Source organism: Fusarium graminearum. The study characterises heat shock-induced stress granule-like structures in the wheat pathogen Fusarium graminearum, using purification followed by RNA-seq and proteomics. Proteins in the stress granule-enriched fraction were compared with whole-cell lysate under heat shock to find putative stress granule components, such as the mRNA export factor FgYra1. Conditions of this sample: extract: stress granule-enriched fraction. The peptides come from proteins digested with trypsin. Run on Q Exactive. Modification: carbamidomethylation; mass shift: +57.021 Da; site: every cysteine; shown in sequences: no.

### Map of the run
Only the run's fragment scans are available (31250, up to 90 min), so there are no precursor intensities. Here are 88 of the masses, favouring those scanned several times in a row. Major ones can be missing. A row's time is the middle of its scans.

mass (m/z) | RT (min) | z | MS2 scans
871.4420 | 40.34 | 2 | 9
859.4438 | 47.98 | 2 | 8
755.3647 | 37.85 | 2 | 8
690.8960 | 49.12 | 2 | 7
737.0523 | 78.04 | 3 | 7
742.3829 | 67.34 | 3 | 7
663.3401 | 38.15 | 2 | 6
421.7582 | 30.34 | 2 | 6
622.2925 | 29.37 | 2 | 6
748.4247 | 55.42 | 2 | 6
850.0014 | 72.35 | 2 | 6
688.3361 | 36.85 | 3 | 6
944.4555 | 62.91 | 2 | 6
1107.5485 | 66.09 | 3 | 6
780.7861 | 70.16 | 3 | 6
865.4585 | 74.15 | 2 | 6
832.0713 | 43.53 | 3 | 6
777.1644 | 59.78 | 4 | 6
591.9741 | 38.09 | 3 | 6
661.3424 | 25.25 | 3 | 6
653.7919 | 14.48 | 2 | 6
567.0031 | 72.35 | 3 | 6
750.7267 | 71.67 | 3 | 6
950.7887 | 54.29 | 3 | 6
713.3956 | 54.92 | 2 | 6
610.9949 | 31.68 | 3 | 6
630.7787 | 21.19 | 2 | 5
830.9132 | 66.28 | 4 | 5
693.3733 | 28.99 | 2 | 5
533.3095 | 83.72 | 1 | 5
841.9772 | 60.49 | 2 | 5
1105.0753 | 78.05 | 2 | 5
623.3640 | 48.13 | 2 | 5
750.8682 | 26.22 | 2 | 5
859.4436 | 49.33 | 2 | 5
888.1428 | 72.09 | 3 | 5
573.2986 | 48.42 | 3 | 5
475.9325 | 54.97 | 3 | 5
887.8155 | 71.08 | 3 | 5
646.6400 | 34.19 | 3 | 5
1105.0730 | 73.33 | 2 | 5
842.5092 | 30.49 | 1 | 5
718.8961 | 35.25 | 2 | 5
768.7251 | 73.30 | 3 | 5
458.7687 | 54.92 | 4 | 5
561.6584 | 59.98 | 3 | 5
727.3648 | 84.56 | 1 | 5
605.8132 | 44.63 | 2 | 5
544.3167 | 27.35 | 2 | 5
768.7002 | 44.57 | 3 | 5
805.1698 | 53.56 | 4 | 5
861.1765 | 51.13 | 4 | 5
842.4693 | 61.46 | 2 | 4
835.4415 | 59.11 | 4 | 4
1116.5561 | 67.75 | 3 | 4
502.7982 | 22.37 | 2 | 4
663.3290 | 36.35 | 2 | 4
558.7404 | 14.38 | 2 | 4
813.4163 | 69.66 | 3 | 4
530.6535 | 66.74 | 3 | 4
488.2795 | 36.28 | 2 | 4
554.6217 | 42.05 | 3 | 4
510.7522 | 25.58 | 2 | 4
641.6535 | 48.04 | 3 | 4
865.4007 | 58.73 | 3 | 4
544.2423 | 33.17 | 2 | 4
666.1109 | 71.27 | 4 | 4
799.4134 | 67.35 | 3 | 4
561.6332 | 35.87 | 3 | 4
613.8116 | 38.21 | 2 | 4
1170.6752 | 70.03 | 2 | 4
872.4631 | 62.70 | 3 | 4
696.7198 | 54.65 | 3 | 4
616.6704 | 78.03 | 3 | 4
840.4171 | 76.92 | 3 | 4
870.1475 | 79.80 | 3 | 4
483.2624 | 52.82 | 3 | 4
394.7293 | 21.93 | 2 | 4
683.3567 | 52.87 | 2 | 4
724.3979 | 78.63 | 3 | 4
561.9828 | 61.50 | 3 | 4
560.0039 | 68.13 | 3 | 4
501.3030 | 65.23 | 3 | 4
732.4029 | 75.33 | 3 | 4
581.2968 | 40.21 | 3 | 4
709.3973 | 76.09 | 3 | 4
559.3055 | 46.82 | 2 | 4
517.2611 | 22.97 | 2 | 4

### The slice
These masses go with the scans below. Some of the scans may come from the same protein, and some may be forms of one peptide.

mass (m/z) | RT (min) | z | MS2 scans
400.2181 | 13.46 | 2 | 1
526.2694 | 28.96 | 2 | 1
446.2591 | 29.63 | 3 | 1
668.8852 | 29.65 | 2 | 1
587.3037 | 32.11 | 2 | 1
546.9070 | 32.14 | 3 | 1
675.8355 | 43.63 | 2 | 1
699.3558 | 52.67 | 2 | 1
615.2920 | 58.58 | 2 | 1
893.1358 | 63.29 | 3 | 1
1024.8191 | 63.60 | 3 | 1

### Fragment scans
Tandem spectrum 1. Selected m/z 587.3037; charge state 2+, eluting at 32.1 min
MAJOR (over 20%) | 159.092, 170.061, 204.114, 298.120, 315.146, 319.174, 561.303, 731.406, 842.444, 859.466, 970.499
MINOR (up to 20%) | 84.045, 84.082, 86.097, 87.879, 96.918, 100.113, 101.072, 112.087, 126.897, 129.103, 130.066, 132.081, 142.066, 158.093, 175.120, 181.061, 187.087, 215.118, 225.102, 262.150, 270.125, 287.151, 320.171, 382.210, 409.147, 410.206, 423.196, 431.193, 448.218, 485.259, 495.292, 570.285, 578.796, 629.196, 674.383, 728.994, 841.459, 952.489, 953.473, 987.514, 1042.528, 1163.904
Marked peaks: {"175.12": "y1 +R", "262.15": "y2 +S", "319.17": "y3 +G", "448.22": "y4 +E", "561.30": "y5 +I", "674.38": "y6 +L", "731.41": "y7 +G", "859.47": "y8 +Q", "987.51": "y9 +Q", "315.15": "b2 +WQ", "158.09": "y1-NH3", "431.19": "y4-NH3", "841.46": "y8-H2O", "842.44": "y8-NH3", "970.50": "y9-NH3", "485.26": "y9-H2O(2+)", "298.12": "b2-NH3", "287.15": "a2", "578.80": "precursor-NH3(2+)", "84.05": "immonium E-H2O", "86.10": "immonium L/I", "101.07": "immonium Q", "112.09": "immonium R-NH3", "159.09": "immonium W"}
Candidate: WQQGLIEGSR
Assignment confidence: 99%
Protein: Methyltransferase (FUG_LOCUS211505, A0A2H3HCI9, Gibberella zeae)

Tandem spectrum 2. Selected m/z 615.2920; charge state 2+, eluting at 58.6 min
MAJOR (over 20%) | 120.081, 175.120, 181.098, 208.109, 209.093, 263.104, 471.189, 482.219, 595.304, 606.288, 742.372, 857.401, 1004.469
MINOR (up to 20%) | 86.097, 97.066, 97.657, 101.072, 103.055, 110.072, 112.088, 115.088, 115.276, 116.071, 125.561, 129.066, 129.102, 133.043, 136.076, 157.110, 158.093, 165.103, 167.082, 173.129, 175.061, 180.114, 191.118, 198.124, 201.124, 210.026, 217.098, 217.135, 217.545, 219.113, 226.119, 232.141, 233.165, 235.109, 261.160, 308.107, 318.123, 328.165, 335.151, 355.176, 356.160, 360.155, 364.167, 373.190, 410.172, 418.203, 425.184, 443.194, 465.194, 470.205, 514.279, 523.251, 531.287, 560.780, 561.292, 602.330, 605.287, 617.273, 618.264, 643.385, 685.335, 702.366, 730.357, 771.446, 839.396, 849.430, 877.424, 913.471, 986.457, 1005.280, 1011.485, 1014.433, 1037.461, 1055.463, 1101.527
Marked peaks: {"175.12": "y1 +R", "335.15": "y2 +C", "482.22": "y3 +F", "595.30": "y4 +I", "742.37": "y5 +F", "857.40": "y6 +D", "1004.47": "y7 +F", "1101.53": "y8 +P", "226.12": "b2 +QP", "373.19": "b3 +F", "1055.46": "b8", "157.11": "y1-H2O", "158.09": "y1-NH3", "318.12": "y2-NH3", "465.19": "y3-NH3", "839.40": "y6-H2O", "986.46": "y7-H2O", "208.11": "b2-H2O", "209.09": "b2-NH3", "355.18": "b3-H2O", "356.16": "b3-NH3", "470.21": "b4-H2O", "471.19": "b4-NH3", "617.27": "b5-H2O", "618.26": "b5-NH3", "730.36": "b6-H2O", "877.42": "b7-H2O", "1037.46": "b8-H2O", "101.07": "a1", "198.12": "a2", "606.29": "precursor-H2O(2+)", "233.17": "internal-FI-CO", "235.11": "internal-FD-CO", "261.16": "internal-FI", "263.10": "internal-FD", "308.11": "internal-FC", "360.16": "internal-PFD", "410.17": "internal-FDF", "86.10": "immonium L/I", "112.09": "immonium R-NH3", "120.08": "immonium F", "133.04": "immonium C(cam)"}
Candidate: QPFDFIFCR
Assignment confidence: 99%
Protein: Methyltransferase (FUG_LOCUS211505, A0A2H3HCI9, Gibberella zeae)

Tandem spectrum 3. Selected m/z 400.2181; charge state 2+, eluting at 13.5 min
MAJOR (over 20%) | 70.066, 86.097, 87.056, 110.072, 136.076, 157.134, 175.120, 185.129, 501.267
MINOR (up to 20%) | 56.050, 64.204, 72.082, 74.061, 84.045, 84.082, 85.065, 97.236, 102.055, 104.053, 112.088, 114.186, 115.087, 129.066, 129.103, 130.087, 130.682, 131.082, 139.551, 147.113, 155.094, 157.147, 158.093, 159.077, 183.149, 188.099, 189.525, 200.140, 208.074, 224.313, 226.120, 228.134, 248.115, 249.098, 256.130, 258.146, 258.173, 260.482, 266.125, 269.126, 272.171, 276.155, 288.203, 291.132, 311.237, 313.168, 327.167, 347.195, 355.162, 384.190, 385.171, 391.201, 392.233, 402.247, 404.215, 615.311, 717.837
Marked peaks: {"147.11": "y1 +K", "276.16": "y2 +E", "347.20": "y3 +A", "404.22": "y4 +G", "501.27": "y5 +P", "615.31": "y6 +N", "185.13": "b2 +AL", "129.10": "y1-H2O", "130.09": "y1-NH3", "258.15": "y2-H2O", "157.13": "a2", "226.12": "internal-PGA", "269.13": "internal-NPG", "355.16": "internal-PGAE", "70.07": "immonium P", "84.05": "immonium E-H2O", "84.08": "immonium K-NH3", "86.10": "immonium L/I", "87.06": "immonium N", "102.06": "immonium E"}
Candidate: ALNPGAEK
Assignment confidence: 99%
Protein: Methyltransferase (FUG_LOCUS211505, A0A2H3HCI9, Gibberella zeae)

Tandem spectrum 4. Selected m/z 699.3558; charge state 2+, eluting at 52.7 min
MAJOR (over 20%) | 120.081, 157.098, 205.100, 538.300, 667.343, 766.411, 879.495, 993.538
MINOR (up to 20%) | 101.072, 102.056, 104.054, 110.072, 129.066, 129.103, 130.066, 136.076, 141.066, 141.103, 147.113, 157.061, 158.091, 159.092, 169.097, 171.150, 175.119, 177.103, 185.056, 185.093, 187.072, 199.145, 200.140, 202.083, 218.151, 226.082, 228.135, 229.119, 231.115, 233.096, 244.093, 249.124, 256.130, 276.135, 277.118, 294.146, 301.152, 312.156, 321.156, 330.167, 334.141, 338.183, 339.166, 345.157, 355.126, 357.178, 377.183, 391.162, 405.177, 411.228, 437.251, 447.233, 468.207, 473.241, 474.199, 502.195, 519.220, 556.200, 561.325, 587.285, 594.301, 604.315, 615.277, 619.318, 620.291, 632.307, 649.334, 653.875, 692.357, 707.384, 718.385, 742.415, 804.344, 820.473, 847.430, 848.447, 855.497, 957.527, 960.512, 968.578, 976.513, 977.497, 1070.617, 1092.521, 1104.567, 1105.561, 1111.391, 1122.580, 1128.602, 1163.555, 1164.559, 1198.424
Marked peaks: {"175.12": "y1 +R", "338.18": "y2 +Y", "437.25": "y3 +V", "538.30": "y4 +T", "667.34": "y5 +E", "766.41": "y6 +V", "879.50": "y7 +I", "993.54": "y8 +N", "1122.58": "y9 +E", "129.07": "b2 +AG", "276.14": "b3 +F", "405.18": "b4 +E", "519.22": "b5 +N", "632.31": "b6 +I", "158.09": "y1-NH3", "321.16": "y2-NH3", "649.33": "y5-H2O", "976.51": "y8-NH3", "1104.57": "y9-H2O", "1105.56": "y9-NH3", "502.20": "b5-NH3", "615.28": "b6-NH3", "101.07": "a2", "377.18": "a4", "200.14": "internal-NI-CO", "226.08": "internal-EN-H2O", "228.14": "internal-NI", "229.12": "internal-VE", "244.09": "internal-EN", "249.12": "internal-FE-CO", "277.12": "internal-FE", "312.16": "internal-VET-H2O", "330.17": "internal-VET", "334.14": "internal-GFE", "339.17": "internal-ENI-H2O", "357.18": "internal-ENI", "391.16": "internal-FEN", "102.06": "immonium E", "120.08": "immonium F", "136.08": "immonium Y"}
Candidate: AGFENIVETVYR
Assignment confidence: 99%
Protein: Methyltransferase (FUG_LOCUS211505, A0A2H3HCI9, Gibberella zeae)

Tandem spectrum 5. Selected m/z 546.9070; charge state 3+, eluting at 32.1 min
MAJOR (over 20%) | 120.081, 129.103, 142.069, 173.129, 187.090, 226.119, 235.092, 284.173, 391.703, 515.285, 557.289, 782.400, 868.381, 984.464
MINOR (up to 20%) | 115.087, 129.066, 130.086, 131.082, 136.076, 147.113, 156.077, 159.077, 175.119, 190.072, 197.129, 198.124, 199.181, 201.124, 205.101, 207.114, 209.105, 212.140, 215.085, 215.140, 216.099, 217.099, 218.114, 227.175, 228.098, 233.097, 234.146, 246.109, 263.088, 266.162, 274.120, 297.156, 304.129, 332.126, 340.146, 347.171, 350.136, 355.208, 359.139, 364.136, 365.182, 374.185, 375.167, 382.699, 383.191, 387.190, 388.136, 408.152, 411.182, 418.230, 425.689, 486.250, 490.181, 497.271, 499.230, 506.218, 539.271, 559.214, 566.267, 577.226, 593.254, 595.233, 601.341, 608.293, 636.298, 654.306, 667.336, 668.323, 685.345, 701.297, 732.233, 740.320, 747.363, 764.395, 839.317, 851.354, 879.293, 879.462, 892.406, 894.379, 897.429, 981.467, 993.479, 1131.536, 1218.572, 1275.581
Marked peaks: {"147.11": "y1 +K", "284.17": "y2 +H", "355.21": "y3 +A", "486.25": "y4 +M", "557.29": "y5 +A", "685.35": "y6 +Q", "782.40": "y7 +P", "391.70": "y7(2+)", "897.43": "y8 +D", "984.46": "y9 +S", "1131.54": "y10 +F", "566.27": "y10(2+)", "1218.57": "y11 +S", "1275.58": "y12 +G", "263.09": "b2 +MM", "364.14": "b3 +T", "129.10": "y1-H2O", "130.09": "y1-NH3", "266.16": "y2-H2O", "668.32": "y6-NH3", "383.19": "y7-NH3(2+)", "490.18": "b5-H2O", "839.32": "b8-H2O", "235.09": "a2", "228.10": "internal-TGS-H2O", "246.11": "internal-TGS", "274.12": "internal-AMA", "297.16": "internal-PQA", "332.13": "internal-FSD-H2O", "340.15": "internal-MAH", "350.14": "internal-FSD", "411.18": "internal-AMAH", "636.30": "internal-PQAMAH", "120.08": "immonium F"}
Candidate: MMTGSFSDPQAMAHK
Assignment confidence: 99%
Protein: Methyltransferase (FUG_LOCUS211505, A0A2H3HCI9, Gibberella zeae)

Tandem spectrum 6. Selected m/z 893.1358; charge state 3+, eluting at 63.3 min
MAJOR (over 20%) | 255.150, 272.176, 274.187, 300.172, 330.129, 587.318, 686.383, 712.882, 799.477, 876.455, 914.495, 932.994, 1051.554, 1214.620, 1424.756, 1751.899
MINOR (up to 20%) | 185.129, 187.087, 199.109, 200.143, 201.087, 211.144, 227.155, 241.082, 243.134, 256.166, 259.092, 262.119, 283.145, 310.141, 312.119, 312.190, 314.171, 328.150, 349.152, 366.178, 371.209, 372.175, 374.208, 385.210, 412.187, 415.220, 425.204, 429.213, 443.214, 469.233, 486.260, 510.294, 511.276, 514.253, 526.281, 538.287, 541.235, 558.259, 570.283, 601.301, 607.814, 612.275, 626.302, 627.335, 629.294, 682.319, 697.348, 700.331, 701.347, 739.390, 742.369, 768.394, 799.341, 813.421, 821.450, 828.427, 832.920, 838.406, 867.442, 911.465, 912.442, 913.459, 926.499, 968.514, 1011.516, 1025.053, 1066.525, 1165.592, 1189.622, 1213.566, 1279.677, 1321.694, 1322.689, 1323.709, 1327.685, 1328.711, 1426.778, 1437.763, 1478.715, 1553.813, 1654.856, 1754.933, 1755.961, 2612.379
Marked peaks: {"274.19": "y2 +VR", "587.32": "y5 +PSE", "686.38": "y6 +V", "799.48": "y7 +I", "914.50": "y8 +D", "1051.55": "y9 +H", "526.28": "y9(2+)", "1214.62": "y10 +Y", "607.81": "y10(2+)", "1327.69": "y11 +L", "1424.76": "y12 +P", "712.88": "y12(2+)", "1553.81": "y13 +E", "1654.86": "y14 +T", "1751.90": "y15 +P", "876.46": "y15(2+)", "932.99": "y16(2+) +L", "968.51": "y17(2+) +A", "1025.05": "y18(2+) +L", "1189.62": "y21(2+) +EEA", "300.17": "b2 +WI", "429.21": "b3 +E", "558.26": "b4 +E", "629.29": "b5 +A", "742.37": "b6 +L", "813.42": "b7 +A", "926.50": "b8 +L", "570.28": "y5-NH3", "768.39": "y13-H2O(2+)", "867.44": "y15-H2O(2+)", "272.18": "a2", "601.30": "a5", "185.13": "internal-AL", "199.11": "internal-PT", "201.09": "internal-EA", "211.14": "internal-LP", "241.08": "internal-EE-H2O", "243.13": "internal-IE", "256.17": "internal-ALA", "259.09": "internal-EE", "310.14": "internal-PTE-H2O", "312.12": "internal-EEA-H2O", "312.19": "internal-LPT", "314.17": "internal-EAL", "328.15": "internal-PTE", "330.13": "internal-EEA", "366.18": "internal-HDI", "372.18": "internal-IEE", "374.21": "internal-PLY", "385.21": "internal-EALA", "425.20": "internal-PTEP", "443.21": "internal-IEEA", "538.29": "internal-PTEPL", "701.35": "internal-PTEPLY"}
Candidate: WIEEALALPTEPLYHDIVPSEVR
Assignment confidence: 99%
Protein: Uncharacterized protein (MDCFG202_LOCUS228581, A0A8H3JJV1, Gibberella zeae)

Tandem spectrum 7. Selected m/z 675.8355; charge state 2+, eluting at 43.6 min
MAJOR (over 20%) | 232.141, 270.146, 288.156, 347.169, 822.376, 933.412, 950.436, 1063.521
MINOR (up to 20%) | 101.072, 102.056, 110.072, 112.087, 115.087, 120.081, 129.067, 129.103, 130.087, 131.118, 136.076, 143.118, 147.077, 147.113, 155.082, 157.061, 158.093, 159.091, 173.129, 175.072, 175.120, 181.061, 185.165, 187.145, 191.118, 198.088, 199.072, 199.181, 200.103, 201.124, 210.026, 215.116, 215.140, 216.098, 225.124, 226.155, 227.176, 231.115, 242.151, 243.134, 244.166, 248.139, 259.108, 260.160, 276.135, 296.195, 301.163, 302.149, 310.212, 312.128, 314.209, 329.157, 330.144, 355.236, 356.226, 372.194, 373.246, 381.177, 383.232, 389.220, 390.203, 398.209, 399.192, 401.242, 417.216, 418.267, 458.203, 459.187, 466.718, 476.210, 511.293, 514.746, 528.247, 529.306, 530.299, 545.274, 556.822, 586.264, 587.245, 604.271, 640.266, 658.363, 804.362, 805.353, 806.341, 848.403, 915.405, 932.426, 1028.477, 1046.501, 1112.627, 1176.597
Marked peaks: {"175.12": "y1 +R", "232.14": "y2 +G", "347.17": "y3 +N[Deamidated]", "476.21": "y4 +E", "604.27": "y5 +Q", "822.38": "y7 +FA", "950.44": "y8 +Q", "1063.52": "y9 +L", "1176.60": "y10 +L", "175.07": "b2 +SS", "288.16": "b3 +L", "401.24": "b4 +L", "529.31": "b5 +Q", "158.09": "y1-NH3", "215.12": "y2-NH3", "329.16": "y3-H2O", "330.14": "y3-NH3", "458.20": "y4-H2O", "459.19": "y4-NH3", "586.26": "y5-H2O", "587.25": "y5-NH3", "804.36": "y7-H2O", "805.35": "y7-NH3", "932.43": "y8-H2O", "933.41": "y8-NH3", "466.72": "y8-H2O(2+)", "1046.50": "y9-NH3", "157.06": "b2-H2O", "270.15": "b3-H2O", "383.23": "b4-H2O", "511.29": "b5-H2O", "658.36": "b6-H2O", "147.08": "a2", "260.16": "a3", "373.25": "a4", "173.13": "internal-SL-CO", "199.18": "internal-LL-CO", "200.10": "internal-AQ", "201.12": "internal-SL", "227.18": "internal-LL", "242.15": "internal-LQ", "248.14": "internal-QF-CO", "276.14": "internal-QF", "296.20": "internal-SLL-H2O", "314.21": "internal-SLL", "355.24": "internal-LLQ", "389.22": "internal-LQF", "101.07": "immonium Q", "102.06": "immonium E", "112.09": "immonium R-NH3", "120.08": "immonium F"}
Candidate: SSLLQFAQEN[Deamidated]GR
Assignment confidence: 99%
Protein: Methyltransferase (FUG_LOCUS211505, A0A2H3HCI9, Gibberella zeae)

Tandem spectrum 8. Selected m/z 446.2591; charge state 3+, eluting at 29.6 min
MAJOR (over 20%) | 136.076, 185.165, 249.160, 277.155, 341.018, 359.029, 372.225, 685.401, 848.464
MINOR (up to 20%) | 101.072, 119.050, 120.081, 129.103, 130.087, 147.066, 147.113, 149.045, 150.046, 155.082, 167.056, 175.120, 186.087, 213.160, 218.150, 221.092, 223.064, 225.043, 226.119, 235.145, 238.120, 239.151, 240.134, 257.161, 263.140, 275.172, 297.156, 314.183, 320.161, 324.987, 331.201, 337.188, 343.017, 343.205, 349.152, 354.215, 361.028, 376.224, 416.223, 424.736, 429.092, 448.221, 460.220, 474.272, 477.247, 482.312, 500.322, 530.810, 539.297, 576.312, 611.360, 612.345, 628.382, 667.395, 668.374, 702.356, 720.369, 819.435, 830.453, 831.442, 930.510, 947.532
Marked peaks: {"147.11": "y1 +K", "218.15": "y2 +A", "275.17": "y3 +G", "372.23": "y4 +P", "500.32": "y5 +K", "628.38": "y6 +Q", "685.40": "y7 +G", "343.21": "y7(2+)", "848.46": "y8 +Y", "424.74": "y8(2+)", "947.53": "y9 +V", "474.27": "y9(2+)", "530.81": "y10(2+) +I", "612.35": "y11(2+) +Y", "277.16": "b2 +IY", "129.10": "y1-H2O", "130.09": "y1-NH3", "257.16": "y3-H2O", "354.22": "y4-H2O", "668.37": "y7-NH3", "831.44": "y8-NH3", "416.22": "y8-NH3(2+)", "930.51": "y9-NH3", "819.44": "b7-H2O", "249.16": "a2", "155.08": "internal-PG", "185.17": "internal-IV-CO", "186.09": "internal-GQ", "213.16": "internal-IV", "221.09": "internal-YG", "226.12": "internal-PGA", "235.15": "internal-VY-CO", "263.14": "internal-VY", "314.18": "internal-GQK", "320.16": "internal-VYG", "349.15": "internal-YGQ", "376.22": "internal-YIV", "448.22": "internal-VYGQ", "477.25": "internal-YGQK", "101.07": "immonium Q", "136.08": "immonium Y"}
Candidate: IYIVYGQKPGAK
Assignment confidence: 99%
Protein: Methyltransferase (FUG_LOCUS211505, A0A2H3HCI9, Gibberella zeae)

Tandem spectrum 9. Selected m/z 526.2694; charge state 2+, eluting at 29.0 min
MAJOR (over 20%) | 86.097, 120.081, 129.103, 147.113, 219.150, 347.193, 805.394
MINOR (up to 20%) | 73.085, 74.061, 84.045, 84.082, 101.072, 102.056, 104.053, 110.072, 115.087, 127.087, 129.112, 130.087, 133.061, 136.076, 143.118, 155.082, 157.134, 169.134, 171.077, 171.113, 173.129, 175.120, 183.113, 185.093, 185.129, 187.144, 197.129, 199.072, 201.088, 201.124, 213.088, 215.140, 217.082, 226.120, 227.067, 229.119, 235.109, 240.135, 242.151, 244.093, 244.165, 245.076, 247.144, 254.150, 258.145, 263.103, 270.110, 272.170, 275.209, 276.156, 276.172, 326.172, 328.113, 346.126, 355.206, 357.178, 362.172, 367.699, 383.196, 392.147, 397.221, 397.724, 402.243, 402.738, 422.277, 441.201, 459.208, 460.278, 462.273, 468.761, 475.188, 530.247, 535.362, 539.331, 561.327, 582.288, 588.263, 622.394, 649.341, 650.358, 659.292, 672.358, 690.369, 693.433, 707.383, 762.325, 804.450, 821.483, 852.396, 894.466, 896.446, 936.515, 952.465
Marked peaks: {"147.11": "y1 +K", "276.16": "y2 +E", "347.19": "y3 +A", "460.28": "y4 +I", "561.33": "y5 +T", "690.37": "y6 +E", "805.39": "y7 +D", "952.47": "y8 +F", "247.14": "b2 +VF", "362.17": "b3 +D", "129.10": "y1-H2O", "130.09": "y1-NH3", "258.15": "y2-H2O", "672.36": "y6-H2O", "219.15": "a2", "157.13": "internal-IA-CO", "185.13": "internal-IA", "187.14": "internal-TI-CO", "197.13": "internal-TI-H2O", "201.09": "internal-AE", "215.14": "internal-TI", "217.08": "internal-DE-CO", "227.07": "internal-DE-H2O", "235.11": "internal-FD-CO", "245.08": "internal-DE", "263.10": "internal-FD", "328.11": "internal-DET-H2O", "346.13": "internal-DET", "392.15": "internal-FDE", "459.21": "internal-DETI", "74.06": "immonium T", "84.05": "immonium E-H2O", "84.08": "immonium K-NH3", "86.10": "immonium L/I", "102.06": "immonium E", "120.08": "immonium F"}
Candidate: VFDETIAEK
Assignment confidence: 99%
Protein: Uncharacterized protein (MDCFG202_LOCUS228581, A0A8H3JJV1, Gibberella zeae)

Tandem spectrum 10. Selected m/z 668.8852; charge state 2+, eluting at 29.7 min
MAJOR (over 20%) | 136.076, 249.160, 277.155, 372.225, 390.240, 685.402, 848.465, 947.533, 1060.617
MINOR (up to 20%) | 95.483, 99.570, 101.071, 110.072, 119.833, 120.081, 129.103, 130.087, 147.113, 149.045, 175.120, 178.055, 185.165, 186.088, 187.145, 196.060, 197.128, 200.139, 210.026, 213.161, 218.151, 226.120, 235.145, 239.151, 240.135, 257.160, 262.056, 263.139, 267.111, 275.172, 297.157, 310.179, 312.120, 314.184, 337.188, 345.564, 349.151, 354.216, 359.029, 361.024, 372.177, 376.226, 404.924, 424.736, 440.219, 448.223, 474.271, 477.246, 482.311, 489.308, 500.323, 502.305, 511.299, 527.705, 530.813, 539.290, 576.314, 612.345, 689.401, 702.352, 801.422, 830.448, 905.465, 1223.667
Same neutral mass as scan 8, at another charge and at about the same time. Recurring here: scan 8's y5, y7, y8, y8(2+), y9, y9(2+), y10(2+) and y11(2+).
Marked peaks: {"147.11": "y1 +K", "218.15": "y2 +A", "275.17": "y3 +G", "372.23": "y4 +P", "500.32": "y5 +K", "685.40": "y7 +GQ", "848.47": "y8 +Y", "424.74": "y8(2+)", "947.53": "y9 +V", "474.27": "y9(2+)", "1060.62": "y10 +I", "530.81": "y10(2+)", "612.35": "y11(2+) +Y", "277.16": "b2 +IY", "390.24": "b3 +I", "489.31": "b4 +V", "129.10": "y1-H2O", "130.09": "y1-NH3", "200.14": "y2-H2O", "257.16": "y3-H2O", "354.22": "y4-H2O", "249.16": "a2", "185.17": "internal-IV-CO", "186.09": "internal-GQ", "213.16": "internal-IV", "226.12": "internal-PGA", "235.15": "internal-VY-CO", "263.14": "internal-VY", "314.18": "internal-GQK", "349.15": "internal-YGQ", "376.23": "internal-YIV", "448.22": "internal-VYGQ", "477.25": "internal-YGQK", "539.29": "internal-YIVY", "101.07": "immonium Q", "136.08": "immonium Y"}
Candidate: IYIVYGQKPGAK
Assignment confidence: 99%
Protein: Methyltransferase (FUG_LOCUS211505, A0A2H3HCI9, Gibberella zeae)

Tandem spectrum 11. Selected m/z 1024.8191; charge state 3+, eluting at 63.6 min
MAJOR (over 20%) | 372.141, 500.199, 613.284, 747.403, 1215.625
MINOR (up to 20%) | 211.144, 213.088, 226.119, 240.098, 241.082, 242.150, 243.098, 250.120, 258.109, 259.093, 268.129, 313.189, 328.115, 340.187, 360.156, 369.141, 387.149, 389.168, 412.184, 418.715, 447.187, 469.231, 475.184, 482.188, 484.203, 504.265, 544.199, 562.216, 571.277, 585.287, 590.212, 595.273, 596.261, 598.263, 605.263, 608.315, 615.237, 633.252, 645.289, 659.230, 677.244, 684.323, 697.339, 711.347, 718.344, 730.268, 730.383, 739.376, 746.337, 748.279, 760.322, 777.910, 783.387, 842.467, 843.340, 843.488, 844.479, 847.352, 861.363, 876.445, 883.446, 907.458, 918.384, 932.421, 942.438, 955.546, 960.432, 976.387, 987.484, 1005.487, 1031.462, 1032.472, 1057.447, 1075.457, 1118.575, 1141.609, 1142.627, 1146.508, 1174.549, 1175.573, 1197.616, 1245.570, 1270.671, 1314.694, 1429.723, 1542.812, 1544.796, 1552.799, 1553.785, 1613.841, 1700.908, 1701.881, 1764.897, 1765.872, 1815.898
Marked peaks: {"747.40": "y7", "876.45": "y8 +E", "1005.49": "y9 +E", "1118.58": "y10 +L", "1215.63": "y11 +P", "608.32": "y11(2+)", "1314.69": "y12 +V", "1429.72": "y13 +D", "1542.81": "y14 +L", "1613.84": "y15 +A", "1815.90": "y17 +DS", "243.10": "b2 +[Acetyl]-AE", "372.14": "b3 +E", "500.20": "b4 +Q", "613.28": "b5 +I", "684.32": "b6 +A", "783.39": "b7 +V", "987.48": "y9-H2O", "1197.62": "y11-H2O", "482.19": "b4-H2O", "595.27": "b5-H2O", "596.26": "b5-NH3", "585.29": "a5", "211.14": "internal-PL", "213.09": "internal-DP", "240.10": "internal-EQ-H2O", "241.08": "internal-EE-H2O", "242.15": "internal-QI", "258.11": "internal-EQ", "259.09": "internal-EE", "313.19": "internal-QIA", "328.12": "internal-DPD", "340.19": "internal-PLE", "360.16": "internal-PDF", "369.14": "internal-EEQ-H2O", "387.15": "internal-EEQ", "469.23": "internal-PLEE", "475.18": "internal-DPDF", "562.22": "internal-PDFDS", "633.25": "internal-PDFDSA"}
Candidate: [Acetyl]-AEEQIAVDPDFDSALDVPLEEPSTSSLR
Assignment confidence: 99%
Protein: Methyltransferase (FUG_LOCUS211505, A0A2H3HCI9, Gibberella zeae)

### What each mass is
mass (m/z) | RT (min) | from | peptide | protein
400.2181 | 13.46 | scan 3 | ALNPGAEK | Methyltransferase (A0A2H3HCI9)
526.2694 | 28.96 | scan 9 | VFDETIAEK | Uncharacterized protein (A0A8H3JJV1)
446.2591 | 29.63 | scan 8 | IYIVYGQKPGAK | Methyltransferase (A0A2H3HCI9)
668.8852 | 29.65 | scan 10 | IYIVYGQKPGAK | Methyltransferase (A0A2H3HCI9)
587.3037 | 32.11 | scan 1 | WQQGLIEGSR | Methyltransferase (A0A2H3HCI9)
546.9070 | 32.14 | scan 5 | MMTGSFSDPQAMAHK | Methyltransferase (A0A2H3HCI9)
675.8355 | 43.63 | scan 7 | SSLLQFAQEN[Deamidated]GR | Methyltransferase (A0A2H3HCI9)
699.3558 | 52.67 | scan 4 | AGFENIVETVYR | Methyltransferase (A0A2H3HCI9)
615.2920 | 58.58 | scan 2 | QPFDFIFCR | Methyltransferase (A0A2H3HCI9)
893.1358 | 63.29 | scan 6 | WIEEALALPTEPLYHDIVPSEVR | Uncharacterized protein (A0A8H3JJV1)
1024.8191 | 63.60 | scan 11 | [Acetyl]-AEEQIAVDPDFDSALDVPLEEPSTSSLR | Methyltransferase (A0A2H3HCI9)

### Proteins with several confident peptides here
- Scans 1, 2, 3, 4, 5, 7, 8, 10 and 11: 8 peptides of Methyltransferase (FUG_LOCUS211505, A0A2H3HCI9, Gibberella zeae). These scans cover residues 2-41, 79-86, 145-168, 205-214, 233-244 and 312-323 of its 325 residues.
- Scans 6 and 9: 2 peptides of Uncharacterized protein (MDCFG202_LOCUS228581, A0A8H3JJV1, Gibberella zeae). These scans cover residues 67-98 of its 665 residues.